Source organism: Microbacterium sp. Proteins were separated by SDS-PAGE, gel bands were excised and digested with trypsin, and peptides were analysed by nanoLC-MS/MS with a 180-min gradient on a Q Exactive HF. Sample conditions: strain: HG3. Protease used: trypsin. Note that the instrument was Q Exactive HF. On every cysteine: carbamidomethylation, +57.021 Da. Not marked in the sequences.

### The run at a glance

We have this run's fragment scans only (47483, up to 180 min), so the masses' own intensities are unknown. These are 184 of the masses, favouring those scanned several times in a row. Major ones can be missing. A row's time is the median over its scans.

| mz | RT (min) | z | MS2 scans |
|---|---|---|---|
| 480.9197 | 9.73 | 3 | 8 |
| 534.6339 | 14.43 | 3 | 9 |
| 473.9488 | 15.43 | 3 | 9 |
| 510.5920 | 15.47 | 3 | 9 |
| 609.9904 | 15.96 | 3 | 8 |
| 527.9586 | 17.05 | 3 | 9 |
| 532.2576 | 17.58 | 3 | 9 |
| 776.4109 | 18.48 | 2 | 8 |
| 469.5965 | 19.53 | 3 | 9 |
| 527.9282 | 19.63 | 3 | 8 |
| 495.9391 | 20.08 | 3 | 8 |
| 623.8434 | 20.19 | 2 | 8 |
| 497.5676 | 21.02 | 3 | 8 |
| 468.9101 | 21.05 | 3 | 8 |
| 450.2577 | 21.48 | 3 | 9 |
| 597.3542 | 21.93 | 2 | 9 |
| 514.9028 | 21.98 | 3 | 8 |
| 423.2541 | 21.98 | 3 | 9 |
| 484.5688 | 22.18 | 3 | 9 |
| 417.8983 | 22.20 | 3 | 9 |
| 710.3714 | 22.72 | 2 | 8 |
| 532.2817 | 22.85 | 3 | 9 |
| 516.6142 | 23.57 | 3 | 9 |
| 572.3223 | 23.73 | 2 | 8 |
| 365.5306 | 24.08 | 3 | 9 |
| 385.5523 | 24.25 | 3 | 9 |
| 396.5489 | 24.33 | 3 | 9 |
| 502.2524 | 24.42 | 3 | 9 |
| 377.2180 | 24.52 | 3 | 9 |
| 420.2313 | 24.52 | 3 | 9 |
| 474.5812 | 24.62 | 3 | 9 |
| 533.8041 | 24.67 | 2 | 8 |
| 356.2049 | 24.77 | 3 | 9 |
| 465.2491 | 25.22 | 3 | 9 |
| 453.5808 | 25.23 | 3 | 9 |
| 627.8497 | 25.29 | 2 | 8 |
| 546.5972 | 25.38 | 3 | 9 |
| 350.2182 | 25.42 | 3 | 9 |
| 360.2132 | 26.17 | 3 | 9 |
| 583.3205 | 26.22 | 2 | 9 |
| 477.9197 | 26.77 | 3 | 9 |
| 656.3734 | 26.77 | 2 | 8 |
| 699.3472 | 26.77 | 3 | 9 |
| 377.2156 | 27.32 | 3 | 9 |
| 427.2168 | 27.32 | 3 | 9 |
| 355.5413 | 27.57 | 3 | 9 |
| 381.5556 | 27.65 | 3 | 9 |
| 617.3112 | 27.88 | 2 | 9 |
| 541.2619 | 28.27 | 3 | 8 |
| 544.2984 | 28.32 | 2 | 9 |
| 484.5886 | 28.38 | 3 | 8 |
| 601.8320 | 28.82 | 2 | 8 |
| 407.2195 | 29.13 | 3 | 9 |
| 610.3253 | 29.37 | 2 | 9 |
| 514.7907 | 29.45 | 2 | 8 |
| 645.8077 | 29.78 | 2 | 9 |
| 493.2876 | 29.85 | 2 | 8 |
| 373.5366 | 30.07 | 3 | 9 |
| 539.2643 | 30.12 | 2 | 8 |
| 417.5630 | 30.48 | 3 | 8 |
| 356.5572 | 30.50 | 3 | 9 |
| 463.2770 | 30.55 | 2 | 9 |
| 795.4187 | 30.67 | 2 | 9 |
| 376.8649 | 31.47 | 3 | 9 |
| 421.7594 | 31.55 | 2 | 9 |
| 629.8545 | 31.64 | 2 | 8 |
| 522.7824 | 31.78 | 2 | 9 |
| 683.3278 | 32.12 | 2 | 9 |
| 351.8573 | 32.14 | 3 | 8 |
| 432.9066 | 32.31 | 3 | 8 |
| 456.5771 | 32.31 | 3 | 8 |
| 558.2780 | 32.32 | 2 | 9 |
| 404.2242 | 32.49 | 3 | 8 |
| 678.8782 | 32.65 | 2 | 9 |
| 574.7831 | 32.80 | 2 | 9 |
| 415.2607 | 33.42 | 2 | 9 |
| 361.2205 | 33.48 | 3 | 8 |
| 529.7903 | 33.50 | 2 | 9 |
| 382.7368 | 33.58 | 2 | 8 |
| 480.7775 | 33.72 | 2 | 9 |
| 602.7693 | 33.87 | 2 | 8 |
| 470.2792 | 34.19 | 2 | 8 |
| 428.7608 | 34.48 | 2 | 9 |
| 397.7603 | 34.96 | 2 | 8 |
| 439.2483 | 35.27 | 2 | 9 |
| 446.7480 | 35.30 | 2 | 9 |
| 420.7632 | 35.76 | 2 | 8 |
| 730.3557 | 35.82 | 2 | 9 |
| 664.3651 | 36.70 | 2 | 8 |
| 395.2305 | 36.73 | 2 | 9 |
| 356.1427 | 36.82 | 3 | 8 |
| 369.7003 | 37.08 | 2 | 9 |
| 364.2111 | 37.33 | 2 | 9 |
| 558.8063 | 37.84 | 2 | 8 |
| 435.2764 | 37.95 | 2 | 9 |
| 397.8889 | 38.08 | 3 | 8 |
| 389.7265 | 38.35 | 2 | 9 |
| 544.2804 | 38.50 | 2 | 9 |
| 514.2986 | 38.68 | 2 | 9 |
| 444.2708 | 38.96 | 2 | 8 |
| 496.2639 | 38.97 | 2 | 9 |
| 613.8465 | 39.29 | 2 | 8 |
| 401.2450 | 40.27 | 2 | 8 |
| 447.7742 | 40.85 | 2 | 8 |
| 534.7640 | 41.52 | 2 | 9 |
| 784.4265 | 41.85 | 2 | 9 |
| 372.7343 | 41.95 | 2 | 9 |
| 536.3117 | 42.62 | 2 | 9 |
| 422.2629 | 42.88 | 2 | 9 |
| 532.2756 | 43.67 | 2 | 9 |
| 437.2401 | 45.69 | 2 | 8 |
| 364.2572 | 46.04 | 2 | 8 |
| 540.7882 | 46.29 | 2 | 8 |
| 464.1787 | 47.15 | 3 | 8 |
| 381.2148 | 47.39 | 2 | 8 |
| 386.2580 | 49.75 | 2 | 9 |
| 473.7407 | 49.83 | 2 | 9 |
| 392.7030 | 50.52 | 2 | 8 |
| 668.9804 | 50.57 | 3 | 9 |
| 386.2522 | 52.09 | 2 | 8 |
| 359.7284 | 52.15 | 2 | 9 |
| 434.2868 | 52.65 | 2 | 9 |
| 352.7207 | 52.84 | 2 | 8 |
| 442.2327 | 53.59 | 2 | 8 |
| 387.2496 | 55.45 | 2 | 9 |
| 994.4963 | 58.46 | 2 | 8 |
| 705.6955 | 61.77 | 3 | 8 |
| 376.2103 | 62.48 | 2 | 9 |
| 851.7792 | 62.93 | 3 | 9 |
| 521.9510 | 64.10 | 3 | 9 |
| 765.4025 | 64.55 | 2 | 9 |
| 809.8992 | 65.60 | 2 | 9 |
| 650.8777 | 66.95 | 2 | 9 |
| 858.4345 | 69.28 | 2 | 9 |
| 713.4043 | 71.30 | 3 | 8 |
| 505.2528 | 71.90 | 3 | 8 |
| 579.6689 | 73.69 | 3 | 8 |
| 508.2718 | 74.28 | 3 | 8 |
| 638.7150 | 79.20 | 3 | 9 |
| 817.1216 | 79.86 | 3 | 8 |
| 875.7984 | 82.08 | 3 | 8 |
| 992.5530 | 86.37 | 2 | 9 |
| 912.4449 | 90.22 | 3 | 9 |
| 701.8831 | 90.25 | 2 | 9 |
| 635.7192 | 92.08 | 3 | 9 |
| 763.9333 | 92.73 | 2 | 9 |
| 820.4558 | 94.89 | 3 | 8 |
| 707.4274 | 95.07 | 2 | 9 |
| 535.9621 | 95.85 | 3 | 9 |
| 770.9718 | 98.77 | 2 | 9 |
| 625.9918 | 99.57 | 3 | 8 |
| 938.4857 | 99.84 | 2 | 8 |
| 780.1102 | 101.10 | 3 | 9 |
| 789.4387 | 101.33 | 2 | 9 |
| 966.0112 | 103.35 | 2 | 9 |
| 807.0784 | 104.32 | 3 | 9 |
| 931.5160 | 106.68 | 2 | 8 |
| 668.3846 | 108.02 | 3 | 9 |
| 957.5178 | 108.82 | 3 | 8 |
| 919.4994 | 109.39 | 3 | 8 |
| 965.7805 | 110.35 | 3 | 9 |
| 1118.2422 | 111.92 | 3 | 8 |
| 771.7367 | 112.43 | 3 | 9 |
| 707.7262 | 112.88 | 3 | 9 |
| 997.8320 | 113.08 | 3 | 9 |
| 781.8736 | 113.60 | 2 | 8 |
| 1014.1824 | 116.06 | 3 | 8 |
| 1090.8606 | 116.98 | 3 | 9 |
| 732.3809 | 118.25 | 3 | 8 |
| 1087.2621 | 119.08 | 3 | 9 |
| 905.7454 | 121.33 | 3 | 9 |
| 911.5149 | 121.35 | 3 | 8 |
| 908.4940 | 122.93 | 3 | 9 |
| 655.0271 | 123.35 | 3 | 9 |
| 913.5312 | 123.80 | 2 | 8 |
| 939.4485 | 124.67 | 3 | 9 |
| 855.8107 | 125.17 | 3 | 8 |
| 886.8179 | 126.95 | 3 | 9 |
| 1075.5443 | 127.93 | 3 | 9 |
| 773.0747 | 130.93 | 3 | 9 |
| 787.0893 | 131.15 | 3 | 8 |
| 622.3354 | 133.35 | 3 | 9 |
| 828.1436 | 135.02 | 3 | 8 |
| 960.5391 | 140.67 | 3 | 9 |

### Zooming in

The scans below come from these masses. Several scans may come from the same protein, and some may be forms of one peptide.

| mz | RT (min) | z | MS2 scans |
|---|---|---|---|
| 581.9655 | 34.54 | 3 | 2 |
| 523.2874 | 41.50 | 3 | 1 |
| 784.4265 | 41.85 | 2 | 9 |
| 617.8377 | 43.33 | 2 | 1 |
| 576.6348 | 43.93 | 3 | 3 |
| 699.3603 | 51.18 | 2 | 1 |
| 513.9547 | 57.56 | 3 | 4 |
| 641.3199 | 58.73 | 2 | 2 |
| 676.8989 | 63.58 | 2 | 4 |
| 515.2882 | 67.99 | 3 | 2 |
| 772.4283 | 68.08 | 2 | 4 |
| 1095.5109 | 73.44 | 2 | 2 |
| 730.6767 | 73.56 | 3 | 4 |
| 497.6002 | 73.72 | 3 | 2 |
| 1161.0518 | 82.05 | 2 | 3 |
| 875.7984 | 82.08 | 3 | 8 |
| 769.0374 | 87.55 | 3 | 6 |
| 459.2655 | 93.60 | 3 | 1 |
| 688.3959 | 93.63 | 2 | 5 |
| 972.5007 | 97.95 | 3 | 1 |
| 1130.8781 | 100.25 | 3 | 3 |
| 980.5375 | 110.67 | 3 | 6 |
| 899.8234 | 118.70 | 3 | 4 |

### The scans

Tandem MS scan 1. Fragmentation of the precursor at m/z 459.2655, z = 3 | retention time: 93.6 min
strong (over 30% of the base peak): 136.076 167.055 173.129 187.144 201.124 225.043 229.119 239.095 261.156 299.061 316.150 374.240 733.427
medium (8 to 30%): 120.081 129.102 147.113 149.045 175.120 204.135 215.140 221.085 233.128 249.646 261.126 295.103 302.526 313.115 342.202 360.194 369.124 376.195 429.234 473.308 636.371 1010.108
Peak assignments:
129.102	y1-18
136.076	imm Y
147.113	y1
173.129	a2
187.144	int. LT-28
201.124	b2
204.135	y2
215.140	int. LT
229.119	int. ID
233.128	int. PY-28
261.126	int. PY
261.156	y3
316.150	b3
342.202	int. IDL
360.194	int. PYV
374.240	y4
429.234	b4
473.308	y5
636.371	y6
733.427	y7
ID: SIDLLTPYVLGGK
Assignment confidence: secure, 99%
Protein: F0F1 ATP synthase subunit beta (atpD, A0ACD4B2A3, Microbacterium maritypicum)

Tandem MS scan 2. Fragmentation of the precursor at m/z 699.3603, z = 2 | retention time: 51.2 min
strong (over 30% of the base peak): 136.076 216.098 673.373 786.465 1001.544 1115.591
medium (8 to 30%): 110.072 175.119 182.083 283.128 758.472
Peak assignments:
136.076	imm Y
182.083	y1
216.098	int. SQ
283.128	y2
673.373	b5
786.465	b6
1001.544	b8
1115.591	b9
ID: RIQQFLSQNTY
Assignment confidence: secure, 99%
Protein: F0F1 ATP synthase subunit beta (atpD, A0ACD4B2A3, Microbacterium maritypicum)

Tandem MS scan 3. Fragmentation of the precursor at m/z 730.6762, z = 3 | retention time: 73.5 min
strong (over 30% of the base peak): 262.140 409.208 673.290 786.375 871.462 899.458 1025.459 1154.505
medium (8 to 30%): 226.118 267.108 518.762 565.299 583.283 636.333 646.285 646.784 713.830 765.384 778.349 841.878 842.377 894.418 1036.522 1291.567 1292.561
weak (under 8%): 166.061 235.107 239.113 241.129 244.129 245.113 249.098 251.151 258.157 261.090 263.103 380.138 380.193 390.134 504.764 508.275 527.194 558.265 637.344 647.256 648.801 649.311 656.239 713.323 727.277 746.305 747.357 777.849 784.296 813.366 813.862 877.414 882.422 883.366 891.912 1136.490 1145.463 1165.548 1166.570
Peak assignments:
235.107	int. FD-28
239.113	int. HE-28
241.129	b2-17
244.129	y2-18
245.113	y2-17
249.098	int. HE-18
251.151	int. IH
258.157	b2
261.090	int. EM
262.140	y2
263.103	int. FD
267.108	int. HE
380.193	int. IHE
390.134	int. EME
409.208	y3
508.275	y4
518.762	b9^2
527.194	int. HEME
558.265	b5
565.299	y5
583.283	b10^2
636.333	y6
646.285	y11^2
646.784	y11^2 isotope
648.801	b11^2
673.290	b6
713.323	b12^2
713.830	b12^2 isotope
747.357	y7-18
765.384	y7
777.849	b13^2
786.375	b7
813.366	b14^2
813.862	b14^2 isotope
841.878	b15^2
842.377	b15^2 isotope
871.462	a8
882.422	b8-17
894.418	y8
899.458	b8
1025.459	y9
1036.522	b9
1136.490	y10-18
1154.505	y10
1165.548	b10
1291.567	y11
1292.561	y11 isotope
ID: TREGNDLIHEMEEAGVFDK
Assignment confidence: secure, 99%
Protein: F0F1 ATP synthase subunit beta (atpD, A0ACD4B2A3, Microbacterium maritypicum)

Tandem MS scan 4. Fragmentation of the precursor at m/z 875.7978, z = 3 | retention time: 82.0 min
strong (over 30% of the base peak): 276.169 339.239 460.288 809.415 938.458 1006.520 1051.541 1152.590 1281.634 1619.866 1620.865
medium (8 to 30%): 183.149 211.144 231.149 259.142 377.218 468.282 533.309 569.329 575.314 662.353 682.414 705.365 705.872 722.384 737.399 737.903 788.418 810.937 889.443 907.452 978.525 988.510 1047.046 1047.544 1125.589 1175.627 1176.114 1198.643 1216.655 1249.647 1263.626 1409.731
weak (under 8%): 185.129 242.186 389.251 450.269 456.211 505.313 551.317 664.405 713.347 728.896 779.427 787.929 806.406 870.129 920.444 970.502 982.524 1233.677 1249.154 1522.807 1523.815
Peak assignments:
183.149	int. PL-28
185.129	int. AI
211.144	int. PL
242.186	int. LK
259.142	b2-17
276.169	b2
339.239	int. PLK
377.218	b3
389.251	y3
460.288	y4
468.282	int. PLKE
505.313	a5
533.309	b5
569.329	int. PLKET
575.314	y5
662.353	b6
682.414	int. PLKETI
705.365	y12^2
705.872	y12^2 isotope
722.384	y6
728.896	b14-17^2
737.399	b14^2
737.903	b14^2 isotope
787.929	b15^2
806.406	b8
809.415	y7
870.129	parent-17^3
889.443	b9-18
907.452	b9
920.444	y8-18
938.458	y8
978.525	a10
982.524	y18^2
988.510	b10-18
1006.520	b10
1047.046	y19^2
1047.544	y19^2 isotope
1051.541	y9
1152.590	y10
1198.643	b12-18
1216.655	b12
1249.154	y23^2
1263.626	y11-18
1281.634	y11
1409.731	y12
1522.807	y13
1523.815	y13 isotope
1619.866	y14
1620.865	y14 isotope
ID: KFTGVEGSTVPLKETIESFDAITR
Assignment confidence: secure, 99%
Protein: F0F1 ATP synthase subunit beta (atpD, A0ACD4B2A3, Microbacterium maritypicum)

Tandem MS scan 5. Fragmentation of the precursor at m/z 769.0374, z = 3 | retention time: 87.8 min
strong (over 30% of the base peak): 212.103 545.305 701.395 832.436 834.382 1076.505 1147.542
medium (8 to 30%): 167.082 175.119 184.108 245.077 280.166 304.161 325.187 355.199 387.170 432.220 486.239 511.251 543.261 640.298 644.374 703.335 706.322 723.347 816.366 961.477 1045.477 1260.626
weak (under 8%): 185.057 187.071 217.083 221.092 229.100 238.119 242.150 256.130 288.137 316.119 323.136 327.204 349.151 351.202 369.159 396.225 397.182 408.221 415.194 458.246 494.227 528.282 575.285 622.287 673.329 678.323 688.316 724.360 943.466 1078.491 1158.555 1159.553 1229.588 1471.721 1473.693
Peak assignments:
175.119	y1
184.108	int. PN-28
187.071	int. AD
212.103	int. PN
217.083	int. DE-28
221.092	int. GY
229.100	b2
238.119	int. PSA-18
242.150	int. LQ
245.077	int. DE
256.130	int. PSA
288.137	a3
304.161	y2
325.187	int. PNL
349.151	int. GYQ
351.202	y6^2
355.199	int. PSAV
369.159	b4-18
387.170	b4
396.225	int. PNLA
415.194	y3-17
432.220	y3
458.246	a5
486.239	b5
511.251	int. PNLAD
528.282	y4-17
543.261	b6
545.305	y4
575.285	int. PSAVGY
640.298	int. PNLADE
644.374	y5
688.316	b7-18
701.395	y6
706.322	b7
816.366	b8-18
832.436	y7
834.382	b8
943.466	y8-18
961.477	y8
1045.477	b10
1076.505	y9
1147.542	y10
1158.555	b11
1159.553	b11 isotope
1229.588	b12
1260.626	y11
1471.721	y13
ID: MPSAVGYQPNLADEMGVLQER
Assignment confidence: secure, 99%
Protein: F0F1 ATP synthase subunit beta (atpD, A0ACD4B2A3, Microbacterium maritypicum)

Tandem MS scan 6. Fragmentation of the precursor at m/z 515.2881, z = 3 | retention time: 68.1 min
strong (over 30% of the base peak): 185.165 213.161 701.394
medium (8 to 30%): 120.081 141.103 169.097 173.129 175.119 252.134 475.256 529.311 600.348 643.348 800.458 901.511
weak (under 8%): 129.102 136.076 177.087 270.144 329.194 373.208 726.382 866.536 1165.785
Peak assignments:
120.081	imm F
141.103	int. PA-28
169.097	int. PA
177.087	y2
185.165	a2
213.161	b2
252.134	int. PAT-18
270.144	int. PAT
329.194	int. TAR
373.208	y4
475.256	b4
529.311	y5
600.348	y6
643.348	b6
701.394	y7
726.382	b7-18
800.458	y8
901.511	y9
ID: IVFDPATVTARPVAS
Assignment confidence: secure, 99%

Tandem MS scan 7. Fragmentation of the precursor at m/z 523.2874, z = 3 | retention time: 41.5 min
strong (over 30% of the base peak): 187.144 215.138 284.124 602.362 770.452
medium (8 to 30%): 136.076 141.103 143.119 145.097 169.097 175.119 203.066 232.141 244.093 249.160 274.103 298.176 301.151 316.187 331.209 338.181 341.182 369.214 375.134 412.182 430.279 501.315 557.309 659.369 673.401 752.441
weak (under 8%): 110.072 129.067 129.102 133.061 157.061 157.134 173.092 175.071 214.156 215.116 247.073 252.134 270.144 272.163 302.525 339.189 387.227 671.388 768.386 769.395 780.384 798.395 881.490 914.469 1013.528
Peak assignments:
141.103	int. AP-28
145.097	int. TA-28
169.097	int. AP
173.092	int. TA
175.119	y1
187.144	a2
215.116	y2-17
215.138	b2
232.141	y2
244.093	int. DQ
252.134	int. TAP-18
270.144	int. TAP
272.163	int. TAV
284.124	int. PAD
298.176	b3-18
316.187	b3
331.209	y3
341.182	int. TAPA
369.214	b4-18
387.227	b4
412.182	int. PADQ
430.279	y4
501.315	y5
602.362	y6
673.401	y7
752.441	y8-18
770.452	y8
780.384	b8-18
798.395	b8
881.490	y9-17
1013.528	y10
ID: TLTAPADQPATAVVGR
Assignment confidence: secure, 99%
Protein: F0F1 ATP synthase subunit beta (atpD, A0ACD4B2A3, Microbacterium maritypicum)

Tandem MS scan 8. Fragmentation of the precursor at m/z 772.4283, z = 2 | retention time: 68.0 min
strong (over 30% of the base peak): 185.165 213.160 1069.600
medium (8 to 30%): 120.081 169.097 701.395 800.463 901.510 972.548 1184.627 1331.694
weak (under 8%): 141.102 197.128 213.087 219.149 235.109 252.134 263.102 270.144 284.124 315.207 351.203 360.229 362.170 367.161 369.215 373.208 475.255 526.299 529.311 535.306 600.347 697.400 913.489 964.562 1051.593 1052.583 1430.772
The same neutral mass as scan 6, in a different charge state and at about the same time. The peaks in common include that scan's b2, b4, y4, y5, y6, y7, y8 and y9.
Peak assignments:
120.081	imm F
141.102	int. PA-28
169.097	int. PA
185.165	a2
197.128	int. PV
213.087	int. DP
213.160	b2
235.109	int. FD-28
252.134	int. PAT-18
263.102	int. FD
270.144	int. PAT
284.124	int. DPA
351.203	y7^2
360.229	b3
362.170	int. VFD
369.215	int. PATV
373.208	y4
475.255	b4
526.299	y11-18^2
529.311	y5
535.306	y11^2
600.347	y6
701.395	y7
800.463	y8
901.510	y9
972.548	y10
1051.593	y11-18
1052.583	y11-17
1069.600	y11
1184.627	y12
1331.694	y13
1430.772	y14
ID: IVFDPATVTARPVAS
Assignment confidence: secure, 99%

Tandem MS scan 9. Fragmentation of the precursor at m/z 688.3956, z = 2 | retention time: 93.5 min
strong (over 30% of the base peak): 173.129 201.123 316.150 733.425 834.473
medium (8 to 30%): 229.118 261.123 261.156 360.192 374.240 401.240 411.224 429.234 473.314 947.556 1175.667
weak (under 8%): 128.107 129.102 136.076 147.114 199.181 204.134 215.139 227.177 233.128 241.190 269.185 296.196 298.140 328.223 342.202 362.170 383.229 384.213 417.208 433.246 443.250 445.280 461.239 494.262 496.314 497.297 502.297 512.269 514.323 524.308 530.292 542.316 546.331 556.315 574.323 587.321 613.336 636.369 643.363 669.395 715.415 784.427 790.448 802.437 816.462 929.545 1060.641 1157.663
Same neutral mass as scan 1, in a different charge state and at about the same time. The peaks in common include that scan's b4, y1, y2, y3, y4, y5, y6 and y7.
Peak assignments:
129.102	y1-18
136.076	imm Y
147.114	y1
173.129	a2
199.181	int. LL-28
201.123	b2
204.134	y2
215.139	int. LT
227.177	int. LL
229.118	int. ID
233.128	int. PY-28
261.123	int. PY
261.156	y3
298.140	b3-18
316.150	b3
328.223	int. LLT
342.202	int. IDL
360.192	int. PYV
362.170	int. TPY
374.240	y4
401.240	a4
411.224	b4-18
429.234	b4
433.246	int. YVLG
443.250	int. DLLT
461.239	int. TPYV
473.314	y5
514.323	a5
524.308	b5-18
542.316	b5
587.321	int. PYVLGG
636.369	y6
643.363	b6
733.425	y7
816.462	y8-18
834.473	y8
929.545	y9-18
947.556	y9
1060.641	y10
1157.663	y11-18
1175.667	y11
ID: SIDLLTPYVLGGK
Assignment confidence: secure, 99%
Protein: F0F1 ATP synthase subunit beta (atpD, A0ACD4B2A3, Microbacterium maritypicum)

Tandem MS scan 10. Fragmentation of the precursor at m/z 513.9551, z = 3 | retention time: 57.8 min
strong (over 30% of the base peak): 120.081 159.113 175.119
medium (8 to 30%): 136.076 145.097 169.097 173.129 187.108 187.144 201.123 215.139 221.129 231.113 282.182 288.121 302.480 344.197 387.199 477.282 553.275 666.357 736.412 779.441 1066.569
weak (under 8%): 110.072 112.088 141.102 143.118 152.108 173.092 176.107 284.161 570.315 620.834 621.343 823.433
Peak assignments:
112.088	imm R-17
145.097	int. TA-28
159.113	a2
169.097	b2-18
173.092	int. TA
173.129	int. SL-28
175.119	y1
187.108	b2
187.144	int. LT-28
201.123	int. SL
215.139	int. LT
282.182	b3-18
288.121	int. TAD
387.199	y3
477.282	y8^2
570.315	y10^2
620.834	y11^2
736.412	y6-17
823.433	y7-17
ID: VSLTADLSPLRPDR
Assignment confidence: probable, 90%
Protein: Class II fructose-bisphosphatase (glpX, A0ACD4B3B9, Microbacterium maritypicum)

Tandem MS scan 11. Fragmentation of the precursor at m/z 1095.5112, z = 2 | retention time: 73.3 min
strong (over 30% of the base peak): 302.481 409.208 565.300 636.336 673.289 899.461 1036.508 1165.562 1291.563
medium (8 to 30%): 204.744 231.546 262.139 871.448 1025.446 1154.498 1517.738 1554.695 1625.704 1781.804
Same neutral mass as scan 3, at another charge and at about the same time. Shared peaks include that scan's b10, y2, y3, y5, y6, y9, y10 and y11.
Peak assignments:
262.139	y2
409.208	y3
565.300	y5
636.336	y6
673.289	b6
899.461	b8
1025.446	y9
1036.508	b9
1154.498	y10
1165.562	b10
1291.563	y11
1517.738	y13
1554.695	b13
1625.704	b14
1781.804	b16
ID: TREGNDLIHEMEEAGVFDK
Assignment confidence: probable, 90%
Protein: F0F1 ATP synthase subunit beta (atpD, A0ACD4B2A3, Microbacterium maritypicum)

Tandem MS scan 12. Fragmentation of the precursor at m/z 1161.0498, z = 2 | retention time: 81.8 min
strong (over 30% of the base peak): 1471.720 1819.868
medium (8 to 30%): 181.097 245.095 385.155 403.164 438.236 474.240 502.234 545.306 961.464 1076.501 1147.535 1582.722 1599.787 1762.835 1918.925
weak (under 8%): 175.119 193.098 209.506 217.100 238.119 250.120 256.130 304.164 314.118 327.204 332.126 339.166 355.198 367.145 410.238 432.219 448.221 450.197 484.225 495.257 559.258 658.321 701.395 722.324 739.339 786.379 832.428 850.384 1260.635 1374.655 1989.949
Against scan 5, this peptide measures about 15.99 Da heavier. Recurring here: scan 5's y4, y6, y7, y8, y9, y10, y11 and y13. Shifted by that mass: that scan's b2 to 245.095, b4 to 403.164, b5 to 502.234, b6 to 559.258, b7 to 722.324.
Peak assignments:
175.119	y1
181.097	b2-64
217.100	a2
238.119	int. PSA-18
245.095	b2
256.130	int. PSA
304.164	y2
314.118	b3-18
332.126	b3
339.166	b4-64
355.198	int. PSAV
385.155	b4-18
403.164	b4
432.219	y3
438.236	b5-64
448.221	int. VGYQ
474.240	a5
484.225	b5-18
495.257	b6-64
502.234	b5
545.306	y4
559.258	b6
658.321	b7-64
701.395	y6
722.324	b7
786.379	b8-64
832.428	y7
850.384	b8
961.464	y8
1076.501	y9
1147.535	y10
1260.635	y11
1374.655	y12
1471.720	y13
1582.722	y14-17
1599.787	y14
1762.835	y15
1819.868	y16
1918.925	y17
1989.949	y18
ID: M(ox)PSAVGYQPNLADEMGVLQER
Assignment confidence: secure, 99%
Protein: F0F1 ATP synthase subunit beta (atpD, A0ACD4B2A3, Microbacterium maritypicum)

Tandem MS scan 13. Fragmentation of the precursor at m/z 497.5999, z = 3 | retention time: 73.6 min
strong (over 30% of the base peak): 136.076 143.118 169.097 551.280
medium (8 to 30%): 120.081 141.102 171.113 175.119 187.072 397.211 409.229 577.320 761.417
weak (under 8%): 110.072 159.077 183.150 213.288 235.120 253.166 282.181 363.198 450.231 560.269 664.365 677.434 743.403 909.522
Peak assignments:
136.076	imm Y
141.102	int. PA-28
143.118	a2
169.097	int. PA
171.113	b2
175.119	y1
282.181	int. PAI
363.198	y3
397.211	int. PAID
450.231	y4
551.280	y5
664.365	y6
743.403	y7-18
761.417	y7
ID: GLYPAIDPLTSTSR
Assignment confidence: secure, 99%
Protein: F0F1 ATP synthase subunit beta (atpD, A0ACD4B2A3, Microbacterium maritypicum)

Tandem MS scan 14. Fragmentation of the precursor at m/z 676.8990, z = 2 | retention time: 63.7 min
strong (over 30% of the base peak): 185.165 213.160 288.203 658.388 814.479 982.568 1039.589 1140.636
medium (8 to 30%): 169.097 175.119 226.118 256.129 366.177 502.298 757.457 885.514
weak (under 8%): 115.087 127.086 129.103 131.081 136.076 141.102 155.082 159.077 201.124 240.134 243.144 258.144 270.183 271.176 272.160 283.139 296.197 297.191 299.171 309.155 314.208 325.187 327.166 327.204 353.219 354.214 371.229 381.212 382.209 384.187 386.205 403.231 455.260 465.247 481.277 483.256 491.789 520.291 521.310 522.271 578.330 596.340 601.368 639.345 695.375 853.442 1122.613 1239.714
Peak assignments:
127.086	int. GP-28
131.081	int. TG-28
141.102	int. PA-28
155.082	int. GP
159.077	int. TG
169.097	int. PA
175.119	y1
185.165	a2
201.124	int. VT
213.160	b2
226.118	int. GPA
240.134	int. VTG-18
256.129	int. TGP
258.144	int. VTG
271.176	y2-17
283.139	int. GPAG
288.203	y2
296.197	b3-18
314.208	b3
325.187	int. PAGV
327.166	int. TGPA
353.219	b4-18
371.229	b4
382.209	int. PAGVG
386.205	y3-17
403.231	y3
481.277	int. PAGVGV
491.789	y10^2
502.298	y4
521.310	b6-18
578.330	b7-18
596.340	b7
601.368	y5
658.388	y6
757.457	y7
814.479	y8
885.514	y9
982.568	y10
1039.589	y11
1140.636	y12
1239.714	y13
ID: LVTGPAGVGVVDIR
Assignment confidence: secure, 99%
Protein: Class II fructose-bisphosphatase (glpX, A0ACD4B3B9, Microbacterium maritypicum)

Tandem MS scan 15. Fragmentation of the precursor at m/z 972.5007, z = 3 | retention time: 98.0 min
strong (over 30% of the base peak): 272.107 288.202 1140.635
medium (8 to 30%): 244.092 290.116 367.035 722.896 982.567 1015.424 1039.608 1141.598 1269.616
Peak assignments:
272.107	b3-18
288.202	y2
290.116	b3
982.567	y10
1140.635	y12
ID: GTMLDASSVFYM(ox)DKLVTGPAGVGVVDIR via the M+1 peak
Assignment confidence: outside chance, 30%
Alternatives: GTMLDASTVFYMDKLVTGPAGVGVVDIR via the M+3 peak (outside chance, 30%)
More than one sequence is compatible with the scan.
Protein: a variant or close relative of Class II fructose-bisphosphatase (glpX, A0ACD4B3B9, Microbacterium maritypicum), if the peptide is right

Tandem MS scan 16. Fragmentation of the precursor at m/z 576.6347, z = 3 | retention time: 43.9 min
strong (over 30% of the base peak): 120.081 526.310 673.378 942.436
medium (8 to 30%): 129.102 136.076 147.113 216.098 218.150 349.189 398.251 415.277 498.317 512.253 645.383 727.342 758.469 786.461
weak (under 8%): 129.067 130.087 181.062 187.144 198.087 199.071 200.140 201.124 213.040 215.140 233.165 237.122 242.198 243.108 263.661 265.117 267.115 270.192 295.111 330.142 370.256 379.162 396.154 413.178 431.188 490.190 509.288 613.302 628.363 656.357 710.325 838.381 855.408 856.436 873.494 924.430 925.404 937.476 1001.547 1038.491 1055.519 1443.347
Relative to scan 2, the neutral mass is about 330.18 Da heavier. Shared peaks include that scan's b5, b6 and b8. Shifted by that mass: scan 2's y1 to 512.253 (y4 here), y2 to 613.302 (y5 here).
Peak assignments:
120.081	imm F
129.102	y1-18
130.087	y1-17
136.076	imm Y
147.113	y1
198.087	int. SQ-18
200.140	y2-18
201.124	y2-17
216.098	int. SQ
218.150	y2
237.122	int. TY-28
242.198	a2
243.108	int. QN
263.661	b4^2
265.117	int. TY
267.115	int. YM-28
270.192	b2
295.111	int. YM
330.142	int. SQN
349.189	y3
370.256	a3
379.162	int. NTY
398.251	b3
431.188	int. SQNT
498.317	a4
509.288	b4-17
512.253	y4
526.310	b4
613.302	y5
645.383	a5
656.357	b5-17
673.378	b5
727.342	y6
758.469	a6
786.461	b6
838.381	y7-17
855.408	y7
873.494	b7
924.430	y8-18
925.404	y8-17
942.436	y8
1001.547	b8
1038.491	y9-17
1055.519	y9
ID: RIQQFLSQNTYMAK
Assignment confidence: secure, 99%
Protein: F0F1 ATP synthase subunit beta (atpD, A0ACD4B2A3, Microbacterium maritypicum)

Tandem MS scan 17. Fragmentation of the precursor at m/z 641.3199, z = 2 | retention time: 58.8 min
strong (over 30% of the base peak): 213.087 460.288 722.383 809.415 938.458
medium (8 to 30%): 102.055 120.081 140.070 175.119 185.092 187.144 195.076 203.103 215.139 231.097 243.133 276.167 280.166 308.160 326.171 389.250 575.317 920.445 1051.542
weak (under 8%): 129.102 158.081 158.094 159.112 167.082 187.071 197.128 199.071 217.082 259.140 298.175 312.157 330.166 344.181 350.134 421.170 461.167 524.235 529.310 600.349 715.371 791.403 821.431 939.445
Relative to scan 4, the neutral mass is about 1343.75 Da lighter. The peaks in common include scan 4's y3, y4, y5, y6, y7, y8 and y9.
Peak assignments:
102.055	a1
120.081	imm F
158.094	y1-17
175.119	y1
187.071	int. DA
187.144	int. TI-28
197.128	int. TI-18
199.071	int. ES-18
203.103	a2
213.087	b2-18
215.139	int. TI
217.082	int. ES
231.097	b2
243.133	int. IE
259.140	y2-17
276.167	y2
312.157	int. IES-18
326.171	b3-18
330.166	int. IES
344.181	b3
350.134	int. SFD
389.250	y3
421.170	int. SFDA
460.288	y4
575.317	y5
722.383	y6
791.403	y7-18
809.415	y7
920.445	y8-18
938.458	y8
1051.542	y9
ID: ETIESFDAITR
Assignment confidence: secure, 99%
Protein: F0F1 ATP synthase subunit beta (atpD, A0ACD4B2A3, Microbacterium maritypicum)

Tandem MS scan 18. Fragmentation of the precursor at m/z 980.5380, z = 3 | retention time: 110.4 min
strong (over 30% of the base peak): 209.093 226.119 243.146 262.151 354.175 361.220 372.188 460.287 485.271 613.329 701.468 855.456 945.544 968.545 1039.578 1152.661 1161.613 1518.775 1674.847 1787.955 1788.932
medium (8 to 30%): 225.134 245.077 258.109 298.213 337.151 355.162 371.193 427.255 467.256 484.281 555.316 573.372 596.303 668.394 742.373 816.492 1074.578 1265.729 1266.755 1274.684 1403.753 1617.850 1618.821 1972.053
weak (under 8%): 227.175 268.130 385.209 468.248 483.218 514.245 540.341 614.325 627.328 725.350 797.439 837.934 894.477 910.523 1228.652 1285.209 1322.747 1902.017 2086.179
Peak assignments:
225.134	b2-18
226.119	b2-17
227.175	int. II
243.146	b2
245.077	int. DE
258.109	int. QE
262.151	y2
298.213	int. IIA
354.175	b3-18
355.162	b3-17
361.220	y3
371.193	int. ELQ
372.188	b3
385.209	int. LGVD
427.255	int. EIIA
460.287	y4
467.256	b4-18
468.248	b4-17
485.271	b4
573.372	y5
596.303	b5-17
613.329	b5
701.468	y6
725.350	b6-17
742.373	b6
816.492	y7
837.934	y15^2
855.456	b7
894.477	y16^2
945.544	y8
968.545	b8
1039.578	b9
1074.578	y9
1152.661	b10
1161.613	y10
1265.729	b11
1274.684	y11
1322.747	b12
1403.753	y12
1518.775	y13
1617.850	y14
1674.847	y15
1787.955	y16
1972.053	y18
ID: NKELQEIIAILGVDELSEEDKIVVSR
Assignment confidence: secure, 99%
Protein: F0F1 ATP synthase subunit beta (atpD, A0ACD4B2A3, Microbacterium maritypicum)

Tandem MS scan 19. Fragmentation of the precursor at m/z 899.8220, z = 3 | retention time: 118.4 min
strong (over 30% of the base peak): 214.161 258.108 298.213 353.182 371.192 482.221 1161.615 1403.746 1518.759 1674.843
Relative to scan 18, this peptide measures about 242.15 Da lighter. Recurring here: scan 18's y10, y12, y13 and y15.
Peak assignments:
258.108	int. QE
298.213	int. IIA
353.182	b3-18
371.192	b3
482.221	b4-18
1161.615	y10
1403.746	y12
1518.759	y13
1674.843	y15
ID: ELQEIIAILGVDELSEEDKIVVSR
Assignment confidence: uncertain, 60%
Protein: F0F1 ATP synthase subunit beta (atpD, A0ACD4B2A3, Microbacterium maritypicum), if the peptide is right

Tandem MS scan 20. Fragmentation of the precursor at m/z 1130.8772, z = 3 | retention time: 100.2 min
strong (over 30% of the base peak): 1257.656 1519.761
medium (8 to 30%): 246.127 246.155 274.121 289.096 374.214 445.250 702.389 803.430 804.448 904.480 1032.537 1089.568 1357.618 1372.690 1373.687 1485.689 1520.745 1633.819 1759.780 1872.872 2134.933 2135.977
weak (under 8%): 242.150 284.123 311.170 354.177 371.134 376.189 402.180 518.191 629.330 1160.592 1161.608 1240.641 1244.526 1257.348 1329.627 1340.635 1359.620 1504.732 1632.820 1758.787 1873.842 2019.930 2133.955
Peak assignments:
242.150	int. IQ
246.127	int. CI-28
246.155	y2
274.121	int. CI
284.123	int. DPA
289.096	int. QC
354.177	int. PAGQ
371.134	b3-18
374.214	y4
376.189	int. IFD
402.180	int. IQC
445.250	y5
518.191	b4
629.330	y14^2
702.389	y8
803.430	y9
904.480	y10
1032.537	y11
1089.568	y12
1160.592	y13
1240.641	y14-17
1244.526	b10
1257.656	y14
1357.618	b11
1372.690	y15
1373.687	y15 isotope
1485.689	b12
1519.761	y16
1632.820	y17
1758.787	b14
2133.955	b17
ID: DSWEQNNDRVIQCIIFDPAGQTTGSLAGAAR
Assignment confidence: secure, 99%

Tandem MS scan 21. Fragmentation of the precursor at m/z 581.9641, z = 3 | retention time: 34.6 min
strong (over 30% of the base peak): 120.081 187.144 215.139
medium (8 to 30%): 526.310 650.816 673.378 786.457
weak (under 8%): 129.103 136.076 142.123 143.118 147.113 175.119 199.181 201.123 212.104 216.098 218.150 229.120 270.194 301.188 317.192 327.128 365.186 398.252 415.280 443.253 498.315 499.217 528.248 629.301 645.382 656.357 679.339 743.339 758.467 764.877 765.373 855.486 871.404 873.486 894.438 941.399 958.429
Relative to scan 16, this peptide measures about 15.99 Da heavier. The peaks in common include that scan's b2, b3, b4, b5, b6, b7, y1 and y2. Moved by the same mass: scan 16's y3 to 365.186, y4 to 528.248, y5 to 629.301, y6 to 743.339, y7 to 871.404.
Peak assignments:
120.081	imm F
129.103	y1-18
136.076	imm Y
147.113	y1
201.123	y2-17
218.150	y2
270.194	b2
301.188	y3-64
365.186	y3
398.252	b3
498.315	a4
526.310	b4
528.248	y4
629.301	y5
645.382	a5
656.357	b5-17
673.378	b5
679.339	y6-64
743.339	y6
758.467	a6
786.457	b6
855.486	b7-18
871.404	y7
873.486	b7
894.438	y8-64
941.399	y8-17
958.429	y8
ID: RIQQFLSQNTYM(ox)AK
Assignment confidence: secure, 99%
Protein: F0F1 ATP synthase subunit beta (atpD, A0ACD4B2A3, Microbacterium maritypicum)

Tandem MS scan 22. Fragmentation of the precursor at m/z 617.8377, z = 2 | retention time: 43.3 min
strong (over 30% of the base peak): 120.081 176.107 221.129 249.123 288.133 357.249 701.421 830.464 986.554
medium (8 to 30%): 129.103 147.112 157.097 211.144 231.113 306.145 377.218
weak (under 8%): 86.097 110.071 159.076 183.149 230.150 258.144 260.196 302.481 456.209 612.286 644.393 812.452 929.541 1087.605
Peak assignments:
86.097	imm L/I
120.081	imm F
129.103	y1-18
147.112	y1
157.097	int. GV
159.076	int. TG
183.149	int. PI-28
211.144	int. PI
221.129	a2
231.113	b2-18
249.123	b2
258.144	int. TGV
260.196	y2
288.133	b3-18
306.145	b3
357.249	y3
644.393	y6
701.421	y7
812.452	y8-18
830.464	y8
929.541	y9
986.554	y10
1087.605	y11
ID: FTGVEGSTVPIK
Assignment confidence: uncertain, 50%
Alternatives: FTGVEGSTVPLK (uncertain, 50%)
I/L variants: identical fragment masses.
Protein: F0F1 ATP synthase subunit beta (atpD, A0ACD4B2A3, Microbacterium maritypicum)

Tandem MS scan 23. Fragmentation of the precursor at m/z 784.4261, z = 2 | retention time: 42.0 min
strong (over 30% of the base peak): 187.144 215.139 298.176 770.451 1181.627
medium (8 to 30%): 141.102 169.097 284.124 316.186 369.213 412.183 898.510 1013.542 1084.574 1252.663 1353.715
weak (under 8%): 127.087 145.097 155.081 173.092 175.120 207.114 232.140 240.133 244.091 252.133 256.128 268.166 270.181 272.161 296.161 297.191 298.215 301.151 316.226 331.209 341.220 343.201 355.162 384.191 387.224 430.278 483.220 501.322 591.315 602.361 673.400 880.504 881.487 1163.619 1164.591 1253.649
The same neutral mass as scan 7, at another charge. The peaks in common include that scan's y1, y2, y3, y4, y6, y7, y8 and y10.
Peak assignments:
141.102	int. AP-28
145.097	int. TA-28
155.081	int. TA-18
169.097	int. AP
173.092	int. TA
175.120	y1
187.144	a2
215.139	b2
232.140	y2
240.133	int. APA
244.091	int. DQ
270.181	int. AVV
272.161	int. TAV
284.124	int. PAD
298.176	b3-18
316.186	b3
331.209	y3
355.162	int. APAD
369.213	b4-18
387.224	b4
412.183	int. PADQ
430.278	y4
591.315	y12^2
602.361	y6
673.400	y7
770.451	y8
880.504	y9-18
881.487	y9-17
898.510	y9
1013.542	y10
1084.574	y11
1163.619	y12-18
1164.591	y12-17
1181.627	y12
1252.663	y13
1353.715	y14
ID: TLTAPADQPATAVVGR
Assignment confidence: secure, 99%
Protein: F0F1 ATP synthase subunit beta (atpD, A0ACD4B2A3, Microbacterium maritypicum)

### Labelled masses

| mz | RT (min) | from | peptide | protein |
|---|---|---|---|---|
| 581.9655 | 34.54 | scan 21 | RIQQFLSQNTYM(ox)AK | atpD |
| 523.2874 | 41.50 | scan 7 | TLTAPADQPATAVVGR | atpD |
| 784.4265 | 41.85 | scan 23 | TLTAPADQPATAVVGR | atpD |
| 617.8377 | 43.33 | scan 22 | FTGVEGSTVPIK (I or L uncertain) | atpD |
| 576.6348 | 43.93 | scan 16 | RIQQFLSQNTYMAK | atpD |
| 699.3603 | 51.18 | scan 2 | RIQQFLSQNTY | atpD |
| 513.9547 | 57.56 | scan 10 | VSLTADLSPLRPDR | glpX |
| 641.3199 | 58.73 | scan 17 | ETIESFDAITR | atpD |
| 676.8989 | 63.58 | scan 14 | LVTGPAGVGVVDIR | glpX |
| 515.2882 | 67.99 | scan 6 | IVFDPATVTARPVAS | - |
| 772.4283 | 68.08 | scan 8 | IVFDPATVTARPVAS | - |
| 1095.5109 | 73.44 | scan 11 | TREGNDLIHEMEEAGVFDK | atpD |
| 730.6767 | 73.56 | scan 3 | TREGNDLIHEMEEAGVFDK | atpD |
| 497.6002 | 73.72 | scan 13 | GLYPAIDPLTSTSR | atpD |
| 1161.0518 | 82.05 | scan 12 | M(ox)PSAVGYQPNLADEMGVLQER | atpD |
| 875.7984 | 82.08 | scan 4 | KFTGVEGSTVPLKETIESFDAITR | atpD |
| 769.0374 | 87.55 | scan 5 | MPSAVGYQPNLADEMGVLQER | atpD |
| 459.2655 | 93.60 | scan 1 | SIDLLTPYVLGGK | atpD |
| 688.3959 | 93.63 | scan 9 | SIDLLTPYVLGGK | atpD |
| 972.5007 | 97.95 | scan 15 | GTMLDASSVFYM(ox)DKLVTGPAGVGVVDIR via the M+1 peak (only a guess) | a variant or close relative of glpX, if the peptide is right |
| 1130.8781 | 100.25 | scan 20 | DSWEQNNDRVIQCIIFDPAGQTTGSLAGAAR | - |
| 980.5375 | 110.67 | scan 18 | NKELQEIIAILGVDELSEEDKIVVSR | atpD |
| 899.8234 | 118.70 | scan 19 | ELQEIIAILGVDELSEEDKIVVSR (uncertain) | atpD, if the peptide is right |

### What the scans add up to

- Scans 1, 2, 3, 4, 5, 7, 9, 11, 12, 13, 16, 17, 18, 21, 22 and 23: 11 peptides of F0F1 ATP synthase subunit beta (atpD, A0ACD4B2A3, Microbacterium maritypicum). These scans cover residues 2-17, 151-163, 202-220, 281-301, 349-362, 387-412 and 415-452 of its 484 residues. Scan 19 may belong here too.
- Scans 10 and 14: 2 peptides of Class II fructose-bisphosphatase (glpX, A0ACD4B3B9, Microbacterium maritypicum). These scans cover residues 2-15 and 136-149 of its 328 residues. Scan 15 may belong here too.